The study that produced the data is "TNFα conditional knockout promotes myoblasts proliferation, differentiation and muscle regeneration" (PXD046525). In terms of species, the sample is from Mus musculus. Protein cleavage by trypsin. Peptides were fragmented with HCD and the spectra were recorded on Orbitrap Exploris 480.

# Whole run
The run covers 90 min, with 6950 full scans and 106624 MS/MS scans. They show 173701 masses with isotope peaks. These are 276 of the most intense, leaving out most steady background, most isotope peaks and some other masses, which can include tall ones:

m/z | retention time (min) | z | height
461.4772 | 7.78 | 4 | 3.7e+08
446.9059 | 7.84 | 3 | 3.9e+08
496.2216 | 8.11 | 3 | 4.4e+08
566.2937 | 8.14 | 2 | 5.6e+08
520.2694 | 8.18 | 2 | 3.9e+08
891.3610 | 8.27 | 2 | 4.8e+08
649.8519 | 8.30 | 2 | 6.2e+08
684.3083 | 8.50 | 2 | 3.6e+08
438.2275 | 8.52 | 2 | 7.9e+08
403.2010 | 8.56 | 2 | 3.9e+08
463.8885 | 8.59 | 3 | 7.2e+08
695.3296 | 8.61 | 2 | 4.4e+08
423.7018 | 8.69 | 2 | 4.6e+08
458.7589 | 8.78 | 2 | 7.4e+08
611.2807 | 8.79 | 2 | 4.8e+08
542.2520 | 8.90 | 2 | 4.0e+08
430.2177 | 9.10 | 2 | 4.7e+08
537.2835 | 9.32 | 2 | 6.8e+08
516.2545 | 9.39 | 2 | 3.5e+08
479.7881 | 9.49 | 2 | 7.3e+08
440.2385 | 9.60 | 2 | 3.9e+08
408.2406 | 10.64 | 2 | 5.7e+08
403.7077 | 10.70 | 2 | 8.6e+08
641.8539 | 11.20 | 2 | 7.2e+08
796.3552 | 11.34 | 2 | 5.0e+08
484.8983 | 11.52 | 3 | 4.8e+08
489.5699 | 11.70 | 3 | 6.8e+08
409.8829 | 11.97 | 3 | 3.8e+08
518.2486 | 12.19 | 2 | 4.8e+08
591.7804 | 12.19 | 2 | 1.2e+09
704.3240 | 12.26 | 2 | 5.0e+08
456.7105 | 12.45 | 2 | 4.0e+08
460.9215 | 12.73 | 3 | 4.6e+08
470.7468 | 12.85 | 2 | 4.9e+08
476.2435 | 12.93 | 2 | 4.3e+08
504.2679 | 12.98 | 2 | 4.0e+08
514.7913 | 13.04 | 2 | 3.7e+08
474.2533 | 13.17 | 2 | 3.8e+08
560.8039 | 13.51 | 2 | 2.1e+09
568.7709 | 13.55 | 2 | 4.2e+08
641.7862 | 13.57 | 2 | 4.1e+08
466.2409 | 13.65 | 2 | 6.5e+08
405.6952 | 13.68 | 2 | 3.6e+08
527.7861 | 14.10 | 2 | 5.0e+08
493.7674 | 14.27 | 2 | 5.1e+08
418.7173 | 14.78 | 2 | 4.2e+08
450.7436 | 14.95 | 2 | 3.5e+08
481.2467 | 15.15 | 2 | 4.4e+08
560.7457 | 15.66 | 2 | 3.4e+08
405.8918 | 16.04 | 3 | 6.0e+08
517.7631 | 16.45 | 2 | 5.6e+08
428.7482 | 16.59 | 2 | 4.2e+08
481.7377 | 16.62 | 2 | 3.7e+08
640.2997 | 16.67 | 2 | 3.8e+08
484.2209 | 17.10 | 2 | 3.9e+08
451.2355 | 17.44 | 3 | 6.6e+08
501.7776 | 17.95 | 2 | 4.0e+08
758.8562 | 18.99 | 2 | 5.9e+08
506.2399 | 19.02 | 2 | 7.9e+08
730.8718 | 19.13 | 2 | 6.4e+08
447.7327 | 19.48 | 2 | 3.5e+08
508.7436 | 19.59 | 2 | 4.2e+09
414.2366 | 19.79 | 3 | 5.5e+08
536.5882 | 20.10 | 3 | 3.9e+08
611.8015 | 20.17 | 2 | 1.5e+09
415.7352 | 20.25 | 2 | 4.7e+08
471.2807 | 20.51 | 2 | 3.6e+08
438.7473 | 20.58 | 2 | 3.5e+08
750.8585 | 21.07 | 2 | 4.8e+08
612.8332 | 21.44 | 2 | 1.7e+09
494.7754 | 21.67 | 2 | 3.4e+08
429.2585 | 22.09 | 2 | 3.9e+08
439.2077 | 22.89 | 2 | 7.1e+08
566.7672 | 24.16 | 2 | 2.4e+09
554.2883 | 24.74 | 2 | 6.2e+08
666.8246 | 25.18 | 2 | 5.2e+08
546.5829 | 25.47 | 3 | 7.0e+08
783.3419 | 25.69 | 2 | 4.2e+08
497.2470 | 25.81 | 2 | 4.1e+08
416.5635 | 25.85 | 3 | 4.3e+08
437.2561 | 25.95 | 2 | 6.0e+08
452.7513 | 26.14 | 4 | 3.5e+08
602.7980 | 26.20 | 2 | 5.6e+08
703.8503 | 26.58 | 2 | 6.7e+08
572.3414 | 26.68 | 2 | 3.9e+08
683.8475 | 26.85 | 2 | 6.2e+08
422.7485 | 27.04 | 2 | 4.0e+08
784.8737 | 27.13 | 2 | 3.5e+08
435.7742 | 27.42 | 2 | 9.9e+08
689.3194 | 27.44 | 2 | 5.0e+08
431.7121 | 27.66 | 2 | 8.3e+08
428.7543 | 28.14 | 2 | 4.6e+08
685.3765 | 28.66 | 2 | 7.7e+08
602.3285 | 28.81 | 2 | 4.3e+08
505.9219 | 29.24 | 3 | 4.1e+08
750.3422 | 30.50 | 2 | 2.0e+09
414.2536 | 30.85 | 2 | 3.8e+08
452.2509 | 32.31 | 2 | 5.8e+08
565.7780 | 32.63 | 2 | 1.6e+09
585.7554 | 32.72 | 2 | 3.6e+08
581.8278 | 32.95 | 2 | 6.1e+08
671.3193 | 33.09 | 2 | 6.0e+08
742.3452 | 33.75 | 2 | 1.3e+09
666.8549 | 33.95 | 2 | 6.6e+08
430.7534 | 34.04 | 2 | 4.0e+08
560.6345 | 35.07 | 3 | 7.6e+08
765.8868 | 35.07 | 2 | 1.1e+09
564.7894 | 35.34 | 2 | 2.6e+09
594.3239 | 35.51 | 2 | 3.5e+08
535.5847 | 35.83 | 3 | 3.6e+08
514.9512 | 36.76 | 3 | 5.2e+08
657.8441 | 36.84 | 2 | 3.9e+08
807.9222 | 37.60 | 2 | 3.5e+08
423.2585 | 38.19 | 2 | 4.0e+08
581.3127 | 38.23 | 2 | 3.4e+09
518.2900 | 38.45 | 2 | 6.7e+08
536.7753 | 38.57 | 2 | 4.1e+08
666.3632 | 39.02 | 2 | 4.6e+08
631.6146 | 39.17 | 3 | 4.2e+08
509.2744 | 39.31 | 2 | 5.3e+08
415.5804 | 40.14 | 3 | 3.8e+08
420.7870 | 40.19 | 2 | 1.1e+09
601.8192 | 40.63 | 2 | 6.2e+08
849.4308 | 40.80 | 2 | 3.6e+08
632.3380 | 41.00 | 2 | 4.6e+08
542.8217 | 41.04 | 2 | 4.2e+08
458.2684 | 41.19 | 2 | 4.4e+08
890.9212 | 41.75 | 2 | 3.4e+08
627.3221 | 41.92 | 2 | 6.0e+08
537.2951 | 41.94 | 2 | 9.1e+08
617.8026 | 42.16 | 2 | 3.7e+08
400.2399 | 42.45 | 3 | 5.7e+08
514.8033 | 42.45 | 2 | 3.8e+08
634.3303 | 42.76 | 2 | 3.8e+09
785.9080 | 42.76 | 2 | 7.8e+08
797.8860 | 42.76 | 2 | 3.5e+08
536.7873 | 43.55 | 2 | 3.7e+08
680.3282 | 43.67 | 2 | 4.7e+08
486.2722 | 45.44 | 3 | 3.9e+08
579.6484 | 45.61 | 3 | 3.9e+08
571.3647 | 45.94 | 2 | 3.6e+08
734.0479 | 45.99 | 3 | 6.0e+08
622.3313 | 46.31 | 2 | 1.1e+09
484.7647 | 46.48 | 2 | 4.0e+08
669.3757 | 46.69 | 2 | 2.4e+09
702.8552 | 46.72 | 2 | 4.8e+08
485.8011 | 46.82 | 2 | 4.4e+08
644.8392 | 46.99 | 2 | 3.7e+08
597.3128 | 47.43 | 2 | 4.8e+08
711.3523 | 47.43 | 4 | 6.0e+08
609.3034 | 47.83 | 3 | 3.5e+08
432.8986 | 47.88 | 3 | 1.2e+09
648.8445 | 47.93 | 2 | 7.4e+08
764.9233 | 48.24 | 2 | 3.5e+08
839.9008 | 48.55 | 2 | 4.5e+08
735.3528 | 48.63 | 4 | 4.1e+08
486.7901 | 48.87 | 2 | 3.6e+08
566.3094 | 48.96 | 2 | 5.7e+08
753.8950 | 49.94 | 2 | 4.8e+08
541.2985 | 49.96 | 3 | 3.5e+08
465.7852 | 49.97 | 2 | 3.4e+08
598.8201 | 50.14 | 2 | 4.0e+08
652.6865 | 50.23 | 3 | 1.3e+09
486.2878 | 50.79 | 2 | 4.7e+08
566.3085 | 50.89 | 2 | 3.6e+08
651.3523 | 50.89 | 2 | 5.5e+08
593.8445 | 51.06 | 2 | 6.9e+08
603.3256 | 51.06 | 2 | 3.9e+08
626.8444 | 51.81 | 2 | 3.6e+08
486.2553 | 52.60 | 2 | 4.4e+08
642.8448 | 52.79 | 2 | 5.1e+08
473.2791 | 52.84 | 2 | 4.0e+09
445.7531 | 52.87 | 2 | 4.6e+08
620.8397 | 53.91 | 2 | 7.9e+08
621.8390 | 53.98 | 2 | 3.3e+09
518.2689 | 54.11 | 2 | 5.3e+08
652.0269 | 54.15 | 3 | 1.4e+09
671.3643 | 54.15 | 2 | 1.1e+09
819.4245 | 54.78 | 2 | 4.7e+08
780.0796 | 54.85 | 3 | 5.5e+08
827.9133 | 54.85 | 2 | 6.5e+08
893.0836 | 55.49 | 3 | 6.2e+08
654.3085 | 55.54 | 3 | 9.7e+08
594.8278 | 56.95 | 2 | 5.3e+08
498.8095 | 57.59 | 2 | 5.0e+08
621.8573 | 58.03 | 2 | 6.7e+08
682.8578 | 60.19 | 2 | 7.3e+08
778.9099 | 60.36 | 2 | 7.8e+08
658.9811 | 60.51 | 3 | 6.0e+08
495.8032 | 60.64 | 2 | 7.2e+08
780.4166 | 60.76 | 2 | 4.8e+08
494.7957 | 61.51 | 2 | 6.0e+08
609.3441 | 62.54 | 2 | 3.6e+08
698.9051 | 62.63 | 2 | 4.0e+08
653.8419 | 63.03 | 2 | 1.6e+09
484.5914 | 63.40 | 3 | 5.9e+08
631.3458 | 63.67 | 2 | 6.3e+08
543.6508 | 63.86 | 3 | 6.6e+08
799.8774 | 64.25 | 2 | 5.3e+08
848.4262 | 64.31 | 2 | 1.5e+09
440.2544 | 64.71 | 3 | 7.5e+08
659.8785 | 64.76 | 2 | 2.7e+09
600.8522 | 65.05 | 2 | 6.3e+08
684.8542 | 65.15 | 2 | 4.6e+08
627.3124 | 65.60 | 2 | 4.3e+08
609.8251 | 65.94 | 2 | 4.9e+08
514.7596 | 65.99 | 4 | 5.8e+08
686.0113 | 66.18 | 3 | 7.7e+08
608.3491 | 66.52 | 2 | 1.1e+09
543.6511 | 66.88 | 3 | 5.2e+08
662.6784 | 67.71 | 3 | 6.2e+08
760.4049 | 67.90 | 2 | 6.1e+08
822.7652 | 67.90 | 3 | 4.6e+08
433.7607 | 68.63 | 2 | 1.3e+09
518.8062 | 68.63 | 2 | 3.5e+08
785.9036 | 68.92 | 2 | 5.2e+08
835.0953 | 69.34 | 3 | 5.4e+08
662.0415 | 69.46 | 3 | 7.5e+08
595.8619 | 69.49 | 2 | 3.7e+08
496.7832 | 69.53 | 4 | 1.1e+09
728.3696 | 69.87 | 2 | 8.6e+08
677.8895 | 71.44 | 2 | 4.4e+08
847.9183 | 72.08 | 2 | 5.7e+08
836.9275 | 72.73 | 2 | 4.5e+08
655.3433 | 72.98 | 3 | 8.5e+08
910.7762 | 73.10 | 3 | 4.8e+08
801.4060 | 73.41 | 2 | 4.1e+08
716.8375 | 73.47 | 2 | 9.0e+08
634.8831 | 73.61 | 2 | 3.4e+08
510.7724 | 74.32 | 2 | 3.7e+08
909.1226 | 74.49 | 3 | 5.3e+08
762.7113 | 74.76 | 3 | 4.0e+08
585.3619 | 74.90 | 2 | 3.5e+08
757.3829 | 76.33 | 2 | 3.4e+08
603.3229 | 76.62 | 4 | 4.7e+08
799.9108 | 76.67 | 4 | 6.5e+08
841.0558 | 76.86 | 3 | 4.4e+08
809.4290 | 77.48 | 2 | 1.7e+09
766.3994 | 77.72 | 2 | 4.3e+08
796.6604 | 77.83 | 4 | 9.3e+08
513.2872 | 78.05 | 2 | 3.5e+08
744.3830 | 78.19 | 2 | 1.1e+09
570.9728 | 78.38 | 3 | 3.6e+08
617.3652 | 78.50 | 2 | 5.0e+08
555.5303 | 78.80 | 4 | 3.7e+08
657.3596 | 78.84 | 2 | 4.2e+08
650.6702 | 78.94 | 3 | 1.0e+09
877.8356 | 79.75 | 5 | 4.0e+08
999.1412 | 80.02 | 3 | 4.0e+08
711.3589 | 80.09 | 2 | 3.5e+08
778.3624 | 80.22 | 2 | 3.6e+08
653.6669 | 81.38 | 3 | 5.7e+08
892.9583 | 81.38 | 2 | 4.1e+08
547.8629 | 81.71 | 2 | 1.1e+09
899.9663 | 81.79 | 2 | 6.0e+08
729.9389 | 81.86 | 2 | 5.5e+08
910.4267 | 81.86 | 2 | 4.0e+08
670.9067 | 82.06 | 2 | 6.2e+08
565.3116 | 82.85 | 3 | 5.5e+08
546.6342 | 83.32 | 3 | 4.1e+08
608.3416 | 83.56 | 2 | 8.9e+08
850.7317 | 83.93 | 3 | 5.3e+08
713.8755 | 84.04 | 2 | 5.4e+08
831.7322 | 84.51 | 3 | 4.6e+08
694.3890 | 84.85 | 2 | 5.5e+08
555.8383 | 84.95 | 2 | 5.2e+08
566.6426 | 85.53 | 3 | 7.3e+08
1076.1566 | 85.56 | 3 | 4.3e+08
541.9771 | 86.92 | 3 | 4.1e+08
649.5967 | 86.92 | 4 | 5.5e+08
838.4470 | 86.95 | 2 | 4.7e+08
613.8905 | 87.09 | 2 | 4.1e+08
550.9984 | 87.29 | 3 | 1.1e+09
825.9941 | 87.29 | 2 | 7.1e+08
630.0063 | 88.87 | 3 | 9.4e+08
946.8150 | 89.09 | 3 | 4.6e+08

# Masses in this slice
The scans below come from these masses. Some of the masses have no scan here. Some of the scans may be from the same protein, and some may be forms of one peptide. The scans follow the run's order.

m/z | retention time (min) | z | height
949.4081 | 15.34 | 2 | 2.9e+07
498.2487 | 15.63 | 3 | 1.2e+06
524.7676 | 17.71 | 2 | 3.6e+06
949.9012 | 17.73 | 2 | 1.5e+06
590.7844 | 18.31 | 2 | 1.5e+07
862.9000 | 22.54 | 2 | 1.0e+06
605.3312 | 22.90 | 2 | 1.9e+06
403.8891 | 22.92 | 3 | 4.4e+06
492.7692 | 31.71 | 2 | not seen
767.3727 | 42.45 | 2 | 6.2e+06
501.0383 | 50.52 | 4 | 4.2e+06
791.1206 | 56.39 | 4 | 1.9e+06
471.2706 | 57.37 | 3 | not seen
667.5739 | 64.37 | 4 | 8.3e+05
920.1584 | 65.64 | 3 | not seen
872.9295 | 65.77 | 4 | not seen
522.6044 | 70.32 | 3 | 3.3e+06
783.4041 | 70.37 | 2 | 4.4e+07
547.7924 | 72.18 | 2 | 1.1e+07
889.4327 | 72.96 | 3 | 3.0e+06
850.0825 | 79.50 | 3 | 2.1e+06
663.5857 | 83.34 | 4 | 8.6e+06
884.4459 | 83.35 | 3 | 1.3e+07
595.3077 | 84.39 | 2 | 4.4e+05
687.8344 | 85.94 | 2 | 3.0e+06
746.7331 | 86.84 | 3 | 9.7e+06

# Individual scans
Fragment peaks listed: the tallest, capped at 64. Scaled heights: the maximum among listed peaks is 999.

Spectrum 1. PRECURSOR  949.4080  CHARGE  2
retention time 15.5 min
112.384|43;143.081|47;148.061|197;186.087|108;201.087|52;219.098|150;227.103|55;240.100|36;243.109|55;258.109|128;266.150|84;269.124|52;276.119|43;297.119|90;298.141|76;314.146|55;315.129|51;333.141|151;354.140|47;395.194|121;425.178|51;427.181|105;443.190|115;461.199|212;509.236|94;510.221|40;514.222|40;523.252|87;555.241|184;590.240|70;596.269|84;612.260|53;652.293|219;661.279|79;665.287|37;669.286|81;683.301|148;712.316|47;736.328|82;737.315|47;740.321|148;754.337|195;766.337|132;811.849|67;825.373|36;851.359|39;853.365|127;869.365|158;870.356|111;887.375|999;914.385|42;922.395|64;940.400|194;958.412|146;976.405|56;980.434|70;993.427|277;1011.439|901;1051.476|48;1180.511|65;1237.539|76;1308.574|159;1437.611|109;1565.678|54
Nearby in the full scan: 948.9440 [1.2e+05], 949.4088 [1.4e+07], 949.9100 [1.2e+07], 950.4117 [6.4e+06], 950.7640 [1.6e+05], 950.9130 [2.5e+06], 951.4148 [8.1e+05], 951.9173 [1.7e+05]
Rank 1: AADPPAENSSAPEAEQGGAE (confident)
Fragment ions:
mz,ion
143.081,b2
148.061,y1
186.087,internal QG
201.087,y2-H2O
219.098,y2
227.103,internal PE
240.100,b3-H2O
243.109,internal QGG
258.109,b3
266.150,internal PPA
276.119,y3
298.141,internal PAE
314.146,internal QGGA
315.129,y4-H2O
333.141,y4
395.194,internal PPAE
427.181,internal PEAE
443.190,y5-H2O
461.199,y5
509.236,internal PPAEN
523.252,b6
555.241,internal PEAEQ
590.240,y6
596.269,internal PPAENS
612.260,internal PEAEQG
652.293,b7
661.279,y7
766.337,b8
825.373,a9
853.365,b9
869.365,y9-H2O
870.356,y9-NH3
887.375,y9
922.395,b10-H2O
940.400,b10
958.412,y10
993.427,b11-H2O
1011.439,b11
1237.539,b13
1308.574,b14
1437.611,b15
1565.678,b16

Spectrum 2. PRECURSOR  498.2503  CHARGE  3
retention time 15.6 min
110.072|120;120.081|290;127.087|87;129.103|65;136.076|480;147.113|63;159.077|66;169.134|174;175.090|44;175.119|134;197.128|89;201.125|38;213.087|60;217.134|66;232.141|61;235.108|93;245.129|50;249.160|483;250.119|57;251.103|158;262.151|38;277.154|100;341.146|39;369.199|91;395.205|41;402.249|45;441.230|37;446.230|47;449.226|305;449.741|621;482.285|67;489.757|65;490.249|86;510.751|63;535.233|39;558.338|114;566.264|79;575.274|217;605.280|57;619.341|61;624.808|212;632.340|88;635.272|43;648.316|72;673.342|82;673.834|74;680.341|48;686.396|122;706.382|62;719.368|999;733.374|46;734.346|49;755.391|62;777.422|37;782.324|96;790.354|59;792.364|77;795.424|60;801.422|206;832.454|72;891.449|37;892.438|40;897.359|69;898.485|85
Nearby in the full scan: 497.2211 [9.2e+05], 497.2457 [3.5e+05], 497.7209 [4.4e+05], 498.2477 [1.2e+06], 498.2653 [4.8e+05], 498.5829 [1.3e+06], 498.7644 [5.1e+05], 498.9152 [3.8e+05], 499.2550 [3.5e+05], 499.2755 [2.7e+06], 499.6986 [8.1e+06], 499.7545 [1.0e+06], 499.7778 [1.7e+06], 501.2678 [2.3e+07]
Rank 1: FPVEENASHLHGR (confident)
Fragment ions:
mz,ion
110.072,immonium H
120.081,immonium F
175.119,y1
217.134,a2
232.141,y2
245.129,b2
369.199,y3
446.230,y8++
449.226,y12+++
482.285,y4
510.751,y9++
566.264,y10-H2O++
575.274,y10++
619.341,y5
624.808,y11++
673.342,y12++
706.382,y6
777.422,y7
891.449,y8

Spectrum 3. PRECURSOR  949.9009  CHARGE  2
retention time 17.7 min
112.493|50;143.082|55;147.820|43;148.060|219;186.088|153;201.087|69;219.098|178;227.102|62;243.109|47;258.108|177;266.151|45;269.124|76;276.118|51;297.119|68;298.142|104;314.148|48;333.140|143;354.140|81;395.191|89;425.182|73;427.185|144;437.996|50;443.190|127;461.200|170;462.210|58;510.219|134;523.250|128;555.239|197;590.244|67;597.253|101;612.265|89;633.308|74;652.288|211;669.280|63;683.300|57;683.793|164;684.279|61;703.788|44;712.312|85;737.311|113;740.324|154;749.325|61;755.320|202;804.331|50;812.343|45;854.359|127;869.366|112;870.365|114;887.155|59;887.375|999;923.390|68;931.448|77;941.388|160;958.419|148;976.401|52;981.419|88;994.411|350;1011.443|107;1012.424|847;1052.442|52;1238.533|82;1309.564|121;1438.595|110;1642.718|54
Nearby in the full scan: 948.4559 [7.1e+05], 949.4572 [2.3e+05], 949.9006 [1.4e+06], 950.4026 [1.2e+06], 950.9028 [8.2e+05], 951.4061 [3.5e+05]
Compared with scan 1, the neutral mass is about 0.99 Da heavier. The peaks in common include scan 1's y1, y2, y3, y4, y5, y6, y9 and y10. Moved by the same mass: scan 1's b9 to 854.359, b10 to 941.388, b11 to 1012.424, b13 to 1238.533, b14 to 1309.564.
Rank 1: AADPPAEN[Deamidated]SSAPEAEQGGAE (fairly confident)
Fragment ions:
mz,ion
143.082,b2
148.060,y1
186.088,internal QG
201.087,y2-H2O
219.098,y2
227.102,internal PE
243.109,internal QGG
258.108,b3
266.151,internal PPA
276.118,y3
298.142,internal PAE
314.148,internal QGGA
333.140,y4
395.191,internal PPAE
427.185,internal PEAE
443.190,y5-H2O
461.200,y5
510.219,internal PPAEN[Deamidated]
523.250,b6
555.239,internal PEAEQ
590.244,y6
597.253,internal PPAEN[Deamidated]S
612.265,internal PEAEQG
652.288,b7
854.359,b9
869.366,y9-H2O
870.365,y9-H2O iso1
887.375,y9
923.390,b10-H2O
941.388,b10
958.419,y10
994.411,b11-H2O
1012.424,b11
1238.533,b13
1309.564,b14
1438.595,b15

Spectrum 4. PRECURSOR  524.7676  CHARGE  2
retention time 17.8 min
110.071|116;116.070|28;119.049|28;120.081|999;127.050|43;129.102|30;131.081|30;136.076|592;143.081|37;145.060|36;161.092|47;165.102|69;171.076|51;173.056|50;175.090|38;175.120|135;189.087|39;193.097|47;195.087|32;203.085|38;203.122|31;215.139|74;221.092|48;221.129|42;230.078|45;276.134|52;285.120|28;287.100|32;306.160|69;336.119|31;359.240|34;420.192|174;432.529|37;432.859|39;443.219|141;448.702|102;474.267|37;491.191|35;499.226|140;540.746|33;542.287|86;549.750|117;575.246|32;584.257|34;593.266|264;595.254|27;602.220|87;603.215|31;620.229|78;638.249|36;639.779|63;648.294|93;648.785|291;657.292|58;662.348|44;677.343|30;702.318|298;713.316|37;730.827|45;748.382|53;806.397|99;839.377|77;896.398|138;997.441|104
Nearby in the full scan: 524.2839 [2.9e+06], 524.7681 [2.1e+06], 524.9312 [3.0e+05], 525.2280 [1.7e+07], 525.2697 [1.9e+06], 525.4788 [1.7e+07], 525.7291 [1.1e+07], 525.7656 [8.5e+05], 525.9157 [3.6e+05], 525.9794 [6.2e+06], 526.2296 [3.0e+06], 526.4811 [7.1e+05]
Rank 1: none found
Part of the spectrum fits: YGDGGSTFQSTTGHC[Carbamidomethyl]VHMR [z=4] - y1 175.120, b2 221.092, y2 306.160, b3 336.119, y3 443.219, y4 542.287, y5 702.318, y6 839.377, y7 896.398, y8 997.441

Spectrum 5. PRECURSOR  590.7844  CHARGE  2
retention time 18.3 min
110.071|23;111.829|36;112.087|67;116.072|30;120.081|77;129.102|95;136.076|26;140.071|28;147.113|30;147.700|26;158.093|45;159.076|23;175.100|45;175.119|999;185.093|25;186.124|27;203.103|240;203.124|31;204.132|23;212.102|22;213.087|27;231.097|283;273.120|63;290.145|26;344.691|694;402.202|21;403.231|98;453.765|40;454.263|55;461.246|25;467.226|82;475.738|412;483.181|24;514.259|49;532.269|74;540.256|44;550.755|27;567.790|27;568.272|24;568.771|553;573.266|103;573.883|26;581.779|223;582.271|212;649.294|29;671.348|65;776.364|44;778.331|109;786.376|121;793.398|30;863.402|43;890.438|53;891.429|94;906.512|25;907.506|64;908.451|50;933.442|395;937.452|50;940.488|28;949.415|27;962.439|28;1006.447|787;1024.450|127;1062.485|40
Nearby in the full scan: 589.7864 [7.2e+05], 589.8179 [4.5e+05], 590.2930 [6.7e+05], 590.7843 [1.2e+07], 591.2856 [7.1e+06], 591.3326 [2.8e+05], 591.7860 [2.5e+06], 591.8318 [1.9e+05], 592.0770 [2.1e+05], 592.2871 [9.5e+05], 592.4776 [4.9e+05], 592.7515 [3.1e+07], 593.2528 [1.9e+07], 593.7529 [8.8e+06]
Rank 1: TEFDRELDR (confident)
Fragment ions:
mz,ion
112.087,immonium R-NH3
120.081,immonium F
158.093,y1-NH3
175.119,y1
203.103,a2
213.087,b2-H2O
231.097,b2
273.120,y2-NH3
290.145,y2
344.691,y5++
402.202,y6++
403.231,y3
467.226,y7-NH3++
475.738,y7++
514.259,y4-H2O
532.269,y4
540.256,y8++
581.779,prec-H2O++
582.271,prec-NH3++
649.294,b5
671.348,y5-NH3
778.331,b6
786.376,y6-NH3
891.429,b7
933.442,y7-NH3
1006.447,b8
1062.485,y8-NH3

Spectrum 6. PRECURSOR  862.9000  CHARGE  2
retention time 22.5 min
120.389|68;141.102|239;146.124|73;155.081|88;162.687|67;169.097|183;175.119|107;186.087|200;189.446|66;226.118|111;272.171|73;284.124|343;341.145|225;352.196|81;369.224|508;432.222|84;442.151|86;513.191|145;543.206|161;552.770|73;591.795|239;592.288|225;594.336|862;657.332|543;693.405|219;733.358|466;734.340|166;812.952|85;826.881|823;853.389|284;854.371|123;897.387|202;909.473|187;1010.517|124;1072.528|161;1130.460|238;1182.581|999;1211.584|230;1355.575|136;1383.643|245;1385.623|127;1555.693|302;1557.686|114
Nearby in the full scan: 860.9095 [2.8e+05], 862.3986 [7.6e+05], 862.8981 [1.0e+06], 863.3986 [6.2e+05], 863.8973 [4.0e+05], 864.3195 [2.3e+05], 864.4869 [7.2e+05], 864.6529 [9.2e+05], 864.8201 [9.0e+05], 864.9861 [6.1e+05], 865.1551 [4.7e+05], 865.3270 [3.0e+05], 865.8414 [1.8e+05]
Rank 1: APGNGDGGSTSETPQPPR (fairly confident)
Fragment ions:
mz,ion
141.102,a2
169.097,b2
175.119,y1
226.118,b3
272.171,y2
352.196,y3-NH3
369.224,y3
594.336,y5
854.371,prec-NH3++
1385.623,y14

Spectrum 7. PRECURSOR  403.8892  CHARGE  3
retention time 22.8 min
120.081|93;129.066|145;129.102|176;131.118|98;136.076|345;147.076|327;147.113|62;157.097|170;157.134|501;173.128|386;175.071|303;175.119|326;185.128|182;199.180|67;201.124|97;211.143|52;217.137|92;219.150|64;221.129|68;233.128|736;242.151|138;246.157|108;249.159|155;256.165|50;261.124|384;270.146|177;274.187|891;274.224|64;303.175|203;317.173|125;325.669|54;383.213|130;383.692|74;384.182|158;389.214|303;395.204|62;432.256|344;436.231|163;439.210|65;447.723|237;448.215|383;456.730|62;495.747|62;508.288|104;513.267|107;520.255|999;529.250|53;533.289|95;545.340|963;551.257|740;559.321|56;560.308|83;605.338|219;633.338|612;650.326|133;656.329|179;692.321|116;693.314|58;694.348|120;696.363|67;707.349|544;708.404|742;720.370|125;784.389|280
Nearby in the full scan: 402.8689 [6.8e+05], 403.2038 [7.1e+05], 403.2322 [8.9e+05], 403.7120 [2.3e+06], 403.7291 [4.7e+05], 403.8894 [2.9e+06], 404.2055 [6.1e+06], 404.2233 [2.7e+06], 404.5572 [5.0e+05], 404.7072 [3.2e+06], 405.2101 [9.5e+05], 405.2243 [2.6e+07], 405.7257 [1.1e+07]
Rank 1: ALLQQC[Carbamidomethyl]LHAR (confident)
Fragment ions:
mz,ion
157.134,a2
175.119,y1
185.128,b2
246.157,y2
383.213,y3
384.182,y6-NH3++
448.215,y7-NH3++
456.730,y7++
513.267,y8++
656.329,y5
696.363,b6-H2O
784.389,y6

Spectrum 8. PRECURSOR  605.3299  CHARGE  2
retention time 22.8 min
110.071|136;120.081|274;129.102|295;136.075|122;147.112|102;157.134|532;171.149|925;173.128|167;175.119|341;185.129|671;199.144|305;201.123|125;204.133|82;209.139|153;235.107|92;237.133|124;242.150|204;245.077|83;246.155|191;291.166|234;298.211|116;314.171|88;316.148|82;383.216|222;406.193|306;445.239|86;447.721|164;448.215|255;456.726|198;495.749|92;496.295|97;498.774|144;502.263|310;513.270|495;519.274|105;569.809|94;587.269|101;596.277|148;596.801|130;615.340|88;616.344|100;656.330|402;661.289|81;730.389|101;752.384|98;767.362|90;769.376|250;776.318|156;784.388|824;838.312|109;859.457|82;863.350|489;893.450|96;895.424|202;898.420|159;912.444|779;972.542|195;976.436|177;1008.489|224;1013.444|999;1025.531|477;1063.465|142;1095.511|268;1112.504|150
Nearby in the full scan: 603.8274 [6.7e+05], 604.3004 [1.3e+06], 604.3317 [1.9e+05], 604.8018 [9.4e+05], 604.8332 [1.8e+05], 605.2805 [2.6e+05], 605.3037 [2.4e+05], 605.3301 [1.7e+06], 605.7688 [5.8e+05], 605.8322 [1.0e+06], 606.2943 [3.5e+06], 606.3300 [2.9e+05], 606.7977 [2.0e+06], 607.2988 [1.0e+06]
Same neutral mass as scan 7, in a different charge state and at about the same time. Shared peaks include scan 7's b2, y1, y2, y3, y5, y6, y7++ and y8++.
Rank 1: ALLQQC[Carbamidomethyl]LHAR (confident)
Fragment ions:
mz,ion
110.071,immonium H
157.134,a2
175.119,y1
185.129,b2
242.150,internal LQ
246.155,y2
298.211,b3
383.216,y3
448.215,y7-NH3++
456.726,y7++
496.295,y4
513.270,y8++
569.809,y9++
656.330,y5
767.362,y6-NH3
784.388,y6
895.424,y7-NH3
912.444,y7
1025.531,y8
Probably co-isolated: FSLSDDQNER [z=2] - b2 235.107, y5 661.289, y6 776.318, y7 863.350, y8 976.436, y9 1063.465

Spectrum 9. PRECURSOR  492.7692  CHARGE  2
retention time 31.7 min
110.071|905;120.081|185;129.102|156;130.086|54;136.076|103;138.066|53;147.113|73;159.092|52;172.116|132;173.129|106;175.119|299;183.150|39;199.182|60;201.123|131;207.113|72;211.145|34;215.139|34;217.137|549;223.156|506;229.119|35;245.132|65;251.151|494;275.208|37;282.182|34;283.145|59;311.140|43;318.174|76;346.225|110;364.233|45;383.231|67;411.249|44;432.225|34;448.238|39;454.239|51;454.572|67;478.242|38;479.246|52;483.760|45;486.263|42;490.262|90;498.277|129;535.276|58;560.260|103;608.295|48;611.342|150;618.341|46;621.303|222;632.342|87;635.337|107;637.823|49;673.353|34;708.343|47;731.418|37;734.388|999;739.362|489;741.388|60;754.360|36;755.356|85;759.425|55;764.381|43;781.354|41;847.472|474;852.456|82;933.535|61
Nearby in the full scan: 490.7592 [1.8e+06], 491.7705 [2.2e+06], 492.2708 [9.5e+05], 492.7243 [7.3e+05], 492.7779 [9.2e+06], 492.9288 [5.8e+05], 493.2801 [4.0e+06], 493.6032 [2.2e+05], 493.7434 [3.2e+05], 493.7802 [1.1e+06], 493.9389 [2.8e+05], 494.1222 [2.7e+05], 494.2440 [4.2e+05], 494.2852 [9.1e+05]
Rank 1: HLLMSIDR (confident)
Fragment ions:
mz,ion
110.071,immonium H
173.129,internal SI-CO
175.119,y1
201.123,internal SI
217.137,internal LM-CO
223.156,a2
229.119,internal ID
245.132,internal LM
251.151,b2
346.225,b3-H2O
364.233,b3
483.760,prec-H2O++
490.262,y4
621.303,y5
734.388,y6
847.472,y7

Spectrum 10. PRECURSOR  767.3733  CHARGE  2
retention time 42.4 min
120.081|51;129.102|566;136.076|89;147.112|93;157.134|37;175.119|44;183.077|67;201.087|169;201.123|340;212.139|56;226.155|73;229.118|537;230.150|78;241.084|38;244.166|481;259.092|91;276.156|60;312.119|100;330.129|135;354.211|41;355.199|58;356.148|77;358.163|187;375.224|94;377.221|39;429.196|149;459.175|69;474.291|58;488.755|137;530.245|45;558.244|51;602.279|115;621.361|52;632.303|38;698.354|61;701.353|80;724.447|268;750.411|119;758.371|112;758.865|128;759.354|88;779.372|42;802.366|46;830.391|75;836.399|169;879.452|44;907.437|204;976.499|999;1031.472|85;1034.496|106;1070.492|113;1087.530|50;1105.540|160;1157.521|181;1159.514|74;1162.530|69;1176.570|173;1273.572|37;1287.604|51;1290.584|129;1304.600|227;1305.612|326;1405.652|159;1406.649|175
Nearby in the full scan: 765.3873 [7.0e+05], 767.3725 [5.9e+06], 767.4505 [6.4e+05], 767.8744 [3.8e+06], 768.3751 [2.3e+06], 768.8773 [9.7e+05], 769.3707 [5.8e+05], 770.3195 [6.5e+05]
Rank 1: KTFSYAGFEMQPK (confident)
Fragment ions:
mz,ion
120.081,immonium F
129.102,y1-H2O
136.076,immonium Y
147.112,y1
212.139,b2-H2O
226.155,y2-H2O
230.150,b2
244.166,y2
355.199,y3-NH3
377.221,b3
632.303,y5
698.354,b6
758.371,prec-H2O++
758.865,prec-NH3++
779.372,y6
836.399,y7
907.437,y8
1031.472,b9
1070.492,y9
1157.521,y10
1162.530,b10
1273.572,b11-NH3
1290.584,b11
1304.600,y11
1305.612,y11 iso1
1405.652,y12
1406.649,y12 iso1

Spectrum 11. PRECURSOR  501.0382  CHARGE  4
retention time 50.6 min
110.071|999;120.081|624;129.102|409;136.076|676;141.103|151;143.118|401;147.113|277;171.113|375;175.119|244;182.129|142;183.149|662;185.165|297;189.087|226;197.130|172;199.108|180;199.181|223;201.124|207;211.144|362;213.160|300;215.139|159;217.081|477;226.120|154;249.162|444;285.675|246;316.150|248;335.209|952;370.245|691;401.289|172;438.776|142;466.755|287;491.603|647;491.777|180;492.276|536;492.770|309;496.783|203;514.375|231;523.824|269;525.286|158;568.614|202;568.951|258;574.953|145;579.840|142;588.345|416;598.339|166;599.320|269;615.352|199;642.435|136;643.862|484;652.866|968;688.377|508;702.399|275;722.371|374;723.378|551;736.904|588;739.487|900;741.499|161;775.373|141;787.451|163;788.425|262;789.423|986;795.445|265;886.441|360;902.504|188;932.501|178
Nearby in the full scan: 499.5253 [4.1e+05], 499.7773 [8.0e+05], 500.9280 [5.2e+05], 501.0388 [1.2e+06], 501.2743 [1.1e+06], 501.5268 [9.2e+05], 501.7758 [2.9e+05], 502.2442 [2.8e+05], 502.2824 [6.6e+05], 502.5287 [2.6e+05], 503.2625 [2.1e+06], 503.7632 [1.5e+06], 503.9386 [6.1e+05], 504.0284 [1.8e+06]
Rank 1: unassigned

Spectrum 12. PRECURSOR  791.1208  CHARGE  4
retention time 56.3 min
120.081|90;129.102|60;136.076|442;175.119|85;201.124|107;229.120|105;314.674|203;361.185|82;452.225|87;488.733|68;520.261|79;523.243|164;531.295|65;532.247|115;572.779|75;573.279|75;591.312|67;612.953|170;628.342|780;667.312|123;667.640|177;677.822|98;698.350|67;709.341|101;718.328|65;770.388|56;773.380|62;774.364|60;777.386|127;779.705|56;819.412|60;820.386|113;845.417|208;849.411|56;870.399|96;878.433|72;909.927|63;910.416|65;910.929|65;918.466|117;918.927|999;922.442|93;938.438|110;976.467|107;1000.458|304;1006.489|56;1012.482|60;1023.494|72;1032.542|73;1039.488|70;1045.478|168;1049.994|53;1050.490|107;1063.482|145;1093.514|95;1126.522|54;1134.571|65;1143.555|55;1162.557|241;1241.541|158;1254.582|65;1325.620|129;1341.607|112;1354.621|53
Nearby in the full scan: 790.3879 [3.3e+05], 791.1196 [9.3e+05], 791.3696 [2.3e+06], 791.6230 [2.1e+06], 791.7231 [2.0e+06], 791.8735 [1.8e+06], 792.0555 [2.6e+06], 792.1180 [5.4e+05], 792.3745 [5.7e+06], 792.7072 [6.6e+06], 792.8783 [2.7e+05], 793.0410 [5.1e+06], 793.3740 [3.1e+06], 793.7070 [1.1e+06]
Rank 1: LRPEDSFMSVYPMQAEHHQTPLDYNR (confident)
Fragment ions:
mz,ion
120.081,immonium F
136.076,immonium Y
175.119,y1
201.124,internal LD-CO
229.120,internal LD
452.225,y3
488.733,b8++
523.243,b9-H2O++
532.247,b9++
572.779,b10-H2O++
573.279,b10-H2O++ iso1
612.953,y15+++
667.312,y16+++
667.640,y16+++ iso1
698.350,b6
777.386,y6
845.417,b7
870.399,y14++
878.433,y7
909.927,y15-H2O++
910.416,y15-NH3++
918.927,y15++
1000.458,y16++
1006.489,y8
1045.478,b9-H2O
1049.994,y17++
1050.490,y17++ iso1
1063.482,b9
1093.514,y18++
1126.522,y9-NH3
1143.555,y9
1162.557,b10
1325.620,b11
Probably co-isolated: KDLYANNVLSGGTTM[Oxidation]YPGIADR [z=3] - y3 361.185, b5 591.312, y6 628.342, b8 918.466, y8 938.438, y9 1039.488, y12 1254.582, y13 1341.607

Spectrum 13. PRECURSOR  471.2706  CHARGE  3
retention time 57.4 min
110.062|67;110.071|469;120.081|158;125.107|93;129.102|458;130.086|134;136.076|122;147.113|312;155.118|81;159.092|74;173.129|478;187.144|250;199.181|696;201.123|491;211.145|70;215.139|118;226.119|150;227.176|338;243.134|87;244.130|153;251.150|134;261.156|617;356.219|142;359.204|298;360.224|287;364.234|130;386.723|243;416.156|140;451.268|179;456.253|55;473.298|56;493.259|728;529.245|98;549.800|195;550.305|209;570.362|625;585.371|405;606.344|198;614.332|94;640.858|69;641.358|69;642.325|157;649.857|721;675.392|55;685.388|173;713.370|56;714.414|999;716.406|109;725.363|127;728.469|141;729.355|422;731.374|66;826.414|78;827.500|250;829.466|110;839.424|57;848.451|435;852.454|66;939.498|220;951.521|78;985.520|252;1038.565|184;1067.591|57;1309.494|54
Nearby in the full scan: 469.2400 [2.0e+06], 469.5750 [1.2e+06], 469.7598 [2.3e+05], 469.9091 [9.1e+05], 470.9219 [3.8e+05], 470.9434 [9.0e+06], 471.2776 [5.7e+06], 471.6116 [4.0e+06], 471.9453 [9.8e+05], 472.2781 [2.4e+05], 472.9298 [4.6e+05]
Rank 1: LSLLHYDPIVNK (confident)
Fragment ions:
mz,ion
110.071,immonium H
129.102,y1-H2O
130.086,y1-NH3
136.076,immonium Y
147.113,y1
173.129,a2
199.181,internal LL-CO
201.123,b2
211.145,internal PI
227.176,internal LL
244.130,y2-NH3
251.150,internal LH
261.156,y2
360.224,y3
364.234,internal LLH
416.156,internal HYD
451.268,internal SLLH
493.259,y8++
549.800,y9++
550.305,y9++ iso1
570.362,y5
606.344,y10++
640.858,y11-H2O++
641.358,y11-H2O++ iso1
649.857,y11++
685.388,y6
848.451,y7
939.498,b8
985.520,y8

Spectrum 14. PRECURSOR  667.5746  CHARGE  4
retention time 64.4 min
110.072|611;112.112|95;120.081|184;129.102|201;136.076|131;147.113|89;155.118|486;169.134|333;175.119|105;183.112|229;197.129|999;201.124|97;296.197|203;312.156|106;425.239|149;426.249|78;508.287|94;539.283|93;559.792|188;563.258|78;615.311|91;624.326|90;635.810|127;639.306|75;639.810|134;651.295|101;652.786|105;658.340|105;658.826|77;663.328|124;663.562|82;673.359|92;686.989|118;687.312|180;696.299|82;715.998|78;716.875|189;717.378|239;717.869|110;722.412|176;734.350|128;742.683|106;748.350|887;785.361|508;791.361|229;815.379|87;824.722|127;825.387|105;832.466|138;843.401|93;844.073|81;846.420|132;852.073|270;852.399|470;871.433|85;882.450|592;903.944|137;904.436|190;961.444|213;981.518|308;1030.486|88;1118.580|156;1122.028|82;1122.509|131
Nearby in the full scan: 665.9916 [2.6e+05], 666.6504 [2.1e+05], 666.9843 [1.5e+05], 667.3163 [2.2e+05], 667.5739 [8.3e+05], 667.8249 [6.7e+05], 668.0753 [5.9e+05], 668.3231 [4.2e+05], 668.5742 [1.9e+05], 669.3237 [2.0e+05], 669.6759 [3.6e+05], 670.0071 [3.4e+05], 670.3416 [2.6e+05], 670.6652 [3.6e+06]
Rank 1: [Delta:H(2)C(2)]-LGVEPSHDDC[Carbamidomethyl]VSVQHVC[Carbamidomethyl]TIVSFR (fairly confident)
Fragment ions:
mz,ion
110.072,immonium H
112.112,a1
120.081,immonium F
169.134,a2
175.119,y1
197.129,b2
296.197,b3
425.239,b4
508.287,y4
559.792,y9++
615.311,y10-NH3++
652.786,b12-H2O++
673.359,y11++
686.989,y17+++
715.998,y18+++
716.875,y12++
717.378,y12++ iso1
722.412,y6
748.350,y19+++
791.361,y20+++
843.401,y22+++
846.420,y14++
882.450,y7
903.944,y15++
961.444,y16++
981.518,y8
1118.580,y9
1122.028,y19++

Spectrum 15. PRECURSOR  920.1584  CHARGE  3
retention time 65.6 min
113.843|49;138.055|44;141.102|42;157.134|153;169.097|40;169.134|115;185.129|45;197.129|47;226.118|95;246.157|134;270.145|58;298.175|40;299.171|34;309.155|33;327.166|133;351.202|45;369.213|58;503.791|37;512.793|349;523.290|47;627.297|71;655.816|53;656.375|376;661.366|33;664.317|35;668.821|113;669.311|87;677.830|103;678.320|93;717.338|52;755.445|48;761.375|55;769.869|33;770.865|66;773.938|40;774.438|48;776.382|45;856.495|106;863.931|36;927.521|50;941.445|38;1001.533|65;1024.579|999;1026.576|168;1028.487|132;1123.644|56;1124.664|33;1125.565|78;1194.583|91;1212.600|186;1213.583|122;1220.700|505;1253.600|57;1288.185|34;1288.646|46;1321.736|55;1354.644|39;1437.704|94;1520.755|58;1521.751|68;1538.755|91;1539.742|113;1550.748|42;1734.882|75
Rank 1: AIPTVNHSGTFSPQTPVPATVPVVDAR (fairly confident)
Fragment ions:
mz,ion
141.102,internal PA-CO
157.134,a2
169.097,internal PA
169.134,internal PV-CO
185.129,b2
197.129,internal PV
226.118,internal PQ
246.157,y2
270.145,internal PAT
298.175,internal PTV
309.155,internal PQT-H2O
327.166,internal PQT
369.213,y7-H2O++
503.791,y10-H2O++
512.793,y10++
523.290,internal PQTPV
656.375,y6
661.366,y13++
755.445,y7
761.375,b15-NH3++
769.869,b15++
773.938,y15++
774.438,y15++ iso1
856.495,y8
927.521,y9
1024.579,y10
1123.644,y11
1125.565,b11
1194.583,b12-H2O
1212.600,b12
1220.700,y12
1321.736,y13
1437.704,b14
1520.755,b15-H2O
1521.751,b15-NH3
1538.755,b15
1734.882,b17

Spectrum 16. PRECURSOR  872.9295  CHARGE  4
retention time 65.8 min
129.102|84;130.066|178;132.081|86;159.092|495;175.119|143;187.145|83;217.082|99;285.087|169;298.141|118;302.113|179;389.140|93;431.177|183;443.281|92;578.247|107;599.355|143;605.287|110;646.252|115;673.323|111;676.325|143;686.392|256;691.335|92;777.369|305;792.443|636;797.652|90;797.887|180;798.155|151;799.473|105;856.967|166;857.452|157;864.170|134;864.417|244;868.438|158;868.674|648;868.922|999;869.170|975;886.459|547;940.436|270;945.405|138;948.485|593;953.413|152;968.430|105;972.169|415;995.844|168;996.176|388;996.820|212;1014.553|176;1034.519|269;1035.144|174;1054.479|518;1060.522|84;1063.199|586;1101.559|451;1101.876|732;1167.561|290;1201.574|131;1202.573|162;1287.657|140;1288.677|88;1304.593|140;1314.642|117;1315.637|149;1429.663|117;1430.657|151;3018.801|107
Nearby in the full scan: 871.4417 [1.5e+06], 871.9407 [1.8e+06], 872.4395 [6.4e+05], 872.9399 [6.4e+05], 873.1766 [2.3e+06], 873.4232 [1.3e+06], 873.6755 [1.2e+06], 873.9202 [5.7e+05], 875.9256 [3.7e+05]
Rank 1: WDSDAAWGMDRVEEKEPEVTISSIRPISER (fairly confident)
Fragment ions:
mz,ion
159.092,immonium W
175.119,y1
302.113,b2
389.140,b3
646.252,b6
792.443,y14++
797.652,y28++++
856.967,y15++
868.438,prec-H2O++++
868.674,prec-NH3++++
868.922,prec-NH3++++ iso1
869.170,prec-NH3++++ iso2
886.459,y23+++
948.485,y24+++
953.413,b16++
972.169,y25+++
995.844,y26+++
996.176,y26+++ iso1
1063.199,y28+++

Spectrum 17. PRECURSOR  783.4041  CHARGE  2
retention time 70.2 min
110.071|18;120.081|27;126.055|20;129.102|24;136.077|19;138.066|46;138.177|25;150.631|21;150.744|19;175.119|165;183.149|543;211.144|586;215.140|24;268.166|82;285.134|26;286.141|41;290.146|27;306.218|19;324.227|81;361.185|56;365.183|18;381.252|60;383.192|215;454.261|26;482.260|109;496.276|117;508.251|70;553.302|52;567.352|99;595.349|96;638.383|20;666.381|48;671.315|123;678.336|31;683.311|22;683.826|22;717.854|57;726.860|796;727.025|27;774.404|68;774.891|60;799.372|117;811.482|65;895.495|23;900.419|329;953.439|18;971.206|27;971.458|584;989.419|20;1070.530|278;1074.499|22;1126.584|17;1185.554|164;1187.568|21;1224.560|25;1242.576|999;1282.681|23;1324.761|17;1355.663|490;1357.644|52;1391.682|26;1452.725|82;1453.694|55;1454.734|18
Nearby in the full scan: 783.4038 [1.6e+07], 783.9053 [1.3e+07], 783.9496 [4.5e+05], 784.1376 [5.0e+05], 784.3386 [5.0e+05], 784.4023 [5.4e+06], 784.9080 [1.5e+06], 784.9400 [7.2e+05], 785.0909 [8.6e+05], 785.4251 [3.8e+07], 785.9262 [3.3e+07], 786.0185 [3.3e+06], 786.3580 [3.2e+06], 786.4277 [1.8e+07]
Rank 1: LPIGDVATQYFADR (confident)
Fragment ions:
mz,ion
120.081,immonium F
136.077,immonium Y
175.119,y1
183.149,a2
211.144,b2
268.166,internal PIG
286.141,internal IGD
290.146,y2
306.218,b3-H2O
324.227,b3
361.185,y3
381.252,b4
383.192,internal PIGD
482.260,internal PIGDV
496.276,b5
508.251,y4
553.302,internal PIGDVA
567.352,a6
595.349,b6
638.383,a7
666.381,b7
671.315,y5
678.336,y12++
717.854,y13-H2O++
726.860,y13++
774.404,prec-H2O++
774.891,prec-NH3++
799.372,y6
895.495,b9
900.419,y7
953.439,y8-H2O
971.458,y8
1070.530,y9
1185.554,y10
1224.560,y11-H2O
1242.576,y11
1355.663,y12
1391.682,b13
1452.725,y13

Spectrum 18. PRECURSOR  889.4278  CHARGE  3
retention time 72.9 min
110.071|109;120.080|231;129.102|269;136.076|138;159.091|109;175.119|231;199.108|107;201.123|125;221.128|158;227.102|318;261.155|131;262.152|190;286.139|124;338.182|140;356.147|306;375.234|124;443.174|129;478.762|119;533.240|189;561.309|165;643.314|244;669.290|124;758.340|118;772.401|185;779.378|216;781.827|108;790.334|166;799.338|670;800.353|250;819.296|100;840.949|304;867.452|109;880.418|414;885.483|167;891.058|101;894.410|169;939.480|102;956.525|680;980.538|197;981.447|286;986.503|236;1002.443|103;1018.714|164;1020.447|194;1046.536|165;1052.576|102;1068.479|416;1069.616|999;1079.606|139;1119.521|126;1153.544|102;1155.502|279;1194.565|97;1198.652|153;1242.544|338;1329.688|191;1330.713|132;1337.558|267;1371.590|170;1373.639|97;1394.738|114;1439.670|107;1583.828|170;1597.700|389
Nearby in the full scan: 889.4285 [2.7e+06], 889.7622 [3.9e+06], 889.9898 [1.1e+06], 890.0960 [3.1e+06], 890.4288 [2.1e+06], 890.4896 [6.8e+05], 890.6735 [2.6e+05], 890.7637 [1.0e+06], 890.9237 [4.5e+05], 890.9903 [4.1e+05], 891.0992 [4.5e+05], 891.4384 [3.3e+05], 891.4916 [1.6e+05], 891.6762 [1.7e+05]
Rank 1: KVVEGMQLALPEESSSSDSMWLSR (fairly confident)
Fragment ions:
mz,ion
159.091,immonium W
175.119,y1
199.108,internal PE-CO
201.123,internal LS
227.102,internal PE
262.152,y2
286.139,internal VEG
356.147,internal PEE
375.234,y3
443.174,internal PEES
478.762,b9++
561.309,y4
772.401,b7
779.378,y6
790.334,y14-H2O++
799.338,y14++
885.483,b8
894.410,y7
939.480,b9-NH3
956.525,b9
981.447,y8
1052.576,b10-NH3
1068.479,y9
1069.616,b10
1155.502,y10
1194.565,b22-NH3++
1242.544,y11
1371.590,y12
1597.700,y14

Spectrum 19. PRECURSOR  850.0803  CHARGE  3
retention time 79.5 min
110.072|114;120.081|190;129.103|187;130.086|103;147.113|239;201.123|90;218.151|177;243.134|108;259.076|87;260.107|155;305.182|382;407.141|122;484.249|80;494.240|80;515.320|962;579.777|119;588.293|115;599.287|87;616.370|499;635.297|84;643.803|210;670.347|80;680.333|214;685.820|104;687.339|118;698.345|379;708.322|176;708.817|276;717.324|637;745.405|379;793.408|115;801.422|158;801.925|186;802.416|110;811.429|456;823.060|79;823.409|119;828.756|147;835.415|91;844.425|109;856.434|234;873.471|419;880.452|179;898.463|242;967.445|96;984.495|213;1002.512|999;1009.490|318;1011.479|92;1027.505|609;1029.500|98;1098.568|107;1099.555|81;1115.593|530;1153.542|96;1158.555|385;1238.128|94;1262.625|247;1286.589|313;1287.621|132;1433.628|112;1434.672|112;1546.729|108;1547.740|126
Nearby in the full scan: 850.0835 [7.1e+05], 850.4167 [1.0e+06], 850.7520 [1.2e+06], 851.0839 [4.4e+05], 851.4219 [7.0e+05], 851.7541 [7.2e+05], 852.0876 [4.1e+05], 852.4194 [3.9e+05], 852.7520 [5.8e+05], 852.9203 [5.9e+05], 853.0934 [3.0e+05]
Rank 1: SSISHSVLSEMQM[Oxidation]IEQETPLSAK (confident)
Fragment ions:
mz,ion
110.072,immonium H
129.103,y1-H2O
130.086,y1-NH3
147.113,y1
201.123,y2-NH3
218.151,y2
243.134,internal IE
260.107,internal MQ
305.182,y3
407.141,internal MQM[Oxidation]
494.240,b5-H2O
515.320,y5
579.777,b11++
599.287,b6
616.370,y6
635.297,b12-NH3++
643.803,b12++
680.333,b7-H2O
687.339,y12-NH3++
698.345,b7
708.322,b13-H2O++
708.817,b13-NH3++
717.324,b13++
745.405,y7
793.408,b8-H2O
811.429,b8
856.434,y8-NH3
873.471,y8
880.452,b9-H2O
898.463,b9
984.495,y9-H2O
1002.512,y9
1009.490,b10-H2O
1027.505,b10
1098.568,y10-NH3
1115.593,y10
1158.555,b11
1262.625,y11
1286.589,b12
1433.628,b13
1546.729,b14
1547.740,b14 iso1

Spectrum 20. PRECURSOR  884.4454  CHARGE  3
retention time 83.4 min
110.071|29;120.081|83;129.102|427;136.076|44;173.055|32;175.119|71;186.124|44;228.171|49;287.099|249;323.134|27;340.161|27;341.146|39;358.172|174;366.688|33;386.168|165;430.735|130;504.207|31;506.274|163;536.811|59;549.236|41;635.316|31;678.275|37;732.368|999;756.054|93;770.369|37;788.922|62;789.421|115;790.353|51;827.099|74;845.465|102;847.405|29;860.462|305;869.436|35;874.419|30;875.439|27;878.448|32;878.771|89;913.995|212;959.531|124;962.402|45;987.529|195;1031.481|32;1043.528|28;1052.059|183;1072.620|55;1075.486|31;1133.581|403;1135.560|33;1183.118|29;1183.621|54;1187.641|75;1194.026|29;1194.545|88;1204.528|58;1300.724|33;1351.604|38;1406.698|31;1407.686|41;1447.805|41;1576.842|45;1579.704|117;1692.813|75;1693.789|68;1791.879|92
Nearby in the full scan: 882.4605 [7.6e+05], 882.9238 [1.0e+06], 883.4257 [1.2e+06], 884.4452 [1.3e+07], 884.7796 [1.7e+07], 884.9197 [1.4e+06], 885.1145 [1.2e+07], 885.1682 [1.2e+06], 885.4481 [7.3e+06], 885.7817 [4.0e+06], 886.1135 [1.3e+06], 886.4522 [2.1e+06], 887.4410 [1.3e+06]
Rank 1: GDNVYEFHLEFLDLVKPEPAYR (confident)
Fragment ions:
mz,ion
110.071,immonium H
120.081,immonium F
136.076,immonium Y
173.055,b2
175.119,y1
228.171,internal VK
287.099,b3
358.172,y6-NH3++
366.688,y6++
386.168,b4
430.735,y7++
506.274,y4
536.811,y9++
549.236,b5
635.316,y5
678.275,b6
732.368,y6
788.922,y13++
789.421,y13++ iso1
790.353,b13++
827.099,y20+++
845.465,y14++
860.462,y7
878.448,prec-H2O+++
878.771,prec-NH3+++
913.995,y15++
959.531,y8
962.402,b8
987.529,y16++
1043.528,y17-NH3++
1052.059,y17++
1072.620,y9
1075.486,b9
1133.581,y18++
1183.118,y19++
1183.621,y19++ iso1
1187.641,y10
1204.528,b10
1300.724,y11
1351.604,b11
1447.805,y12
1576.842,y13
1579.704,b13
1791.879,b15

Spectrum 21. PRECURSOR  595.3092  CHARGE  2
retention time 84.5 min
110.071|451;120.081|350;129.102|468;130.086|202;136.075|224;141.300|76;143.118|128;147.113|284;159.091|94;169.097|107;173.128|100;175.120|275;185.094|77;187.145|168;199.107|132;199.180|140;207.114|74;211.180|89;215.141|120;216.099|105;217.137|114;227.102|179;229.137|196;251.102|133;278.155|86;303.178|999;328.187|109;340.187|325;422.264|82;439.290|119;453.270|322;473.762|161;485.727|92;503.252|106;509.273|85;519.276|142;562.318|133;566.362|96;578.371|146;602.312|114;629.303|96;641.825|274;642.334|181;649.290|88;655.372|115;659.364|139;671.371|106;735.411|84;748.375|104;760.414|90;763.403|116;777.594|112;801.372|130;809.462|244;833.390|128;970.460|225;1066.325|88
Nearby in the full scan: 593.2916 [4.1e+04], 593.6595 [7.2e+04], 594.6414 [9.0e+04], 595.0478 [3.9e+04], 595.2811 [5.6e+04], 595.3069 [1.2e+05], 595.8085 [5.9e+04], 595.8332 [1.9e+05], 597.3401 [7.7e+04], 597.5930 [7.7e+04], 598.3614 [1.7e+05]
Rank 1: none found

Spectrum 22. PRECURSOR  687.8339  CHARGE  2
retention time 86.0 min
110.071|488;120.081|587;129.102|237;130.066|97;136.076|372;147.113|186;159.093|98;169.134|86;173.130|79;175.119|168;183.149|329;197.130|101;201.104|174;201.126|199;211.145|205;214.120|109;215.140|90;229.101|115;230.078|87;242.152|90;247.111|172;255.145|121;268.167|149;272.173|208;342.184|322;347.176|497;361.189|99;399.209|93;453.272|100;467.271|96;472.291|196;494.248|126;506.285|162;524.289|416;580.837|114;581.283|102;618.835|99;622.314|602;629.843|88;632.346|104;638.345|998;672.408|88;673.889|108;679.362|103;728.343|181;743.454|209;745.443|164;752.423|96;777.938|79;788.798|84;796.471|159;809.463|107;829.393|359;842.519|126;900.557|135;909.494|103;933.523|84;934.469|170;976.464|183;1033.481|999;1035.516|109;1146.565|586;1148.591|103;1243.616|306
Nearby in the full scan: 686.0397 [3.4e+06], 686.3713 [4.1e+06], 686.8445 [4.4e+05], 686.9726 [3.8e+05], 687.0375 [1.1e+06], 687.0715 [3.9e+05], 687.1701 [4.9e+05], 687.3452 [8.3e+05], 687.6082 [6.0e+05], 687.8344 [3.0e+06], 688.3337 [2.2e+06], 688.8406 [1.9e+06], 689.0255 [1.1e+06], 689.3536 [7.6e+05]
Rank 1: MPLGFTFSFPCK (confident)
Fragment ions:
mz,ion
120.081,immonium F
129.102,y1-H2O
147.113,y1
183.149,internal PL-CO
201.104,a2
211.145,internal PL
229.101,b2
268.167,internal PLG
342.184,b3
347.176,y3
399.209,b4
494.248,y4
581.283,y5
622.314,y11++
728.343,y6
829.393,y7
976.464,y8
1033.481,y9
1146.565,y10
1243.616,y11

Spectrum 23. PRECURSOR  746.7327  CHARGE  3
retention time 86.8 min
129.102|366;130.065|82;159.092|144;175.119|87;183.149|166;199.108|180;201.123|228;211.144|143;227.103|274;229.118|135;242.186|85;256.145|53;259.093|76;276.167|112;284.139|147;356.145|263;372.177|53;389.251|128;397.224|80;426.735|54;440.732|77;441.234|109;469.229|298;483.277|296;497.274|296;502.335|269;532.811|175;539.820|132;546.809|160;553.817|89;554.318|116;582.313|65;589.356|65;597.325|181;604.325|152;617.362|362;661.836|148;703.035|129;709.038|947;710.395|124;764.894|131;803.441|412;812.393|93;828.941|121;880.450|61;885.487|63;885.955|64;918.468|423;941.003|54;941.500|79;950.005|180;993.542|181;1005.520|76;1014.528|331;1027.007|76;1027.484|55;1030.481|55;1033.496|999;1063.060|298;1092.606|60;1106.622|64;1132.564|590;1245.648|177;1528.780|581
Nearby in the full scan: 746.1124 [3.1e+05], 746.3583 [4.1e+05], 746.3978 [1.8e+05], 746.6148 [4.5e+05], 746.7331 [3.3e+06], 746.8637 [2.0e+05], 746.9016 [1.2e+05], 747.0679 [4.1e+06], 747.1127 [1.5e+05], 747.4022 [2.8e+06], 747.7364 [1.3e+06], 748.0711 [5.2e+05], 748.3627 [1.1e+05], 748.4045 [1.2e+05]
Rank 1: IPEELKPWLVDDWDLITR (confident)
Fragment ions:
mz,ion
159.092,immonium W
175.119,y1
183.149,a2
199.108,internal PE-CO
201.123,internal DL-CO
211.144,b2
227.103,internal PE
229.118,internal DL
242.186,internal LK
256.145,internal PW-CO
259.093,internal EE
276.167,y2
284.139,internal PW
356.145,internal PEE
372.177,internal EEL
389.251,y3
397.224,internal PWL
441.234,a4
469.229,b4
497.274,b8++
502.335,y4
553.817,b9++
554.318,a5
582.313,b5
597.325,internal PEELK
617.362,y5
709.038,y17+++
764.894,y12++
803.441,y6
828.941,y13++
885.487,y14++
918.468,y7
941.003,y15-H2O++
941.500,y15-NH3++
950.005,y15++
993.542,b8
1005.520,y16-H2O++
1014.528,y16++
1033.496,y8
1063.060,y17++
1106.622,b9
1132.564,y9
1245.648,y10
1528.780,y12

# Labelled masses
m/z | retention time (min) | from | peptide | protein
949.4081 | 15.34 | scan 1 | AADPPAENSSAPEAEQGGAE | Ybx1
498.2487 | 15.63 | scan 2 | FPVEENASHLHGR | Ferry3
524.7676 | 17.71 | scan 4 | unlabelled | -
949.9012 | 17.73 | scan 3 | AADPPAEN[Deamidated]SSAPEAEQGGAE | Ybx1
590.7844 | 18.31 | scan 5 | TEFDRELDR | Hk1
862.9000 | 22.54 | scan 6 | APGNGDGGSTSETPQPPR | Morf4l1
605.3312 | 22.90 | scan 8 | ALLQQC[Carbamidomethyl]LHAR | Dtd2
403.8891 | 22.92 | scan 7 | ALLQQC[Carbamidomethyl]LHAR | Dtd2
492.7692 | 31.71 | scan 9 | HLLMSIDR | Mrps15
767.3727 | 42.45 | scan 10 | KTFSYAGFEMQPK | Cct7
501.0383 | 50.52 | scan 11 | unlabelled | -
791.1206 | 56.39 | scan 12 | LRPEDSFMSVYPMQAEHHQTPLDYNR | Stag2
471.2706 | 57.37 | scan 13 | LSLLHYDPIVNK | Mrpl33
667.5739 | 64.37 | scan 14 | [Delta:H(2)C(2)]-LGVEPSHDDC[Carbamidomethyl]VSVQHVC[Carbamidomethyl]TIVSFR | Hk1
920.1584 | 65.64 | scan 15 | AIPTVNHSGTFSPQTPVPATVPVVDAR | Pkn2
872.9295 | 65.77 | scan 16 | WDSDAAWGMDRVEEKEPEVTISSIRPISER | Arfgap2
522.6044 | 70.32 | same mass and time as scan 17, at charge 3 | LPIGDVATQYFADR | Cct7
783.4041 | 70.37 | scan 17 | LPIGDVATQYFADR | Cct7
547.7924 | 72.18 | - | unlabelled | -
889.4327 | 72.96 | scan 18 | KVVEGMQLALPEESSSSDSMWLSR | Stag2
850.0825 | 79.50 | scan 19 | SSISHSVLSEMQM[Oxidation]IEQETPLSAK | Arfgap2
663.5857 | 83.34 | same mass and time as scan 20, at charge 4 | GDNVYEFHLEFLDLVKPEPAYR | Hacd3
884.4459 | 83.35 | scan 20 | GDNVYEFHLEFLDLVKPEPAYR | Hacd3
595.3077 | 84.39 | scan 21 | unlabelled | -
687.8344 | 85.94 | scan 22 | MPLGFTFSFPCK | Hk1
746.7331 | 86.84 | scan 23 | IPEELKPWLVDDWDLITR | Morf4l1

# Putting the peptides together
- Scans 5, 14 and 22: 3 peptides of Hexokinase-1 (Hk1, P17710). These scans cover residues 331-339, 415-437 and 652-663 of its 974 residues.
- Scans 6 and 23: 2 peptides of Mortality factor 4-like protein 1 (Morf4l1, Q3UBK1). These scans cover residues 117-134 and 160-177 of its 323 residues.
- Scans 10 and 17: 2 peptides of T-complex protein 1 subunit eta (Cct7, P80313). These scans cover residues 218-230 and 293-306 of its 544 residues.
- Scans 12 and 18: 2 peptides of Cohesin subunit SA-2 (Stag2, O35638). These scans cover residues 1083-1106 and 1132-1157 of its 1231 residues.
- Scans 16 and 19: 2 peptides of ADP-ribosylation factor GTPase-activating protein 2 (Arfgap2, Q99K28). These scans cover residues 313-335 and 372-401 of its 520 residues.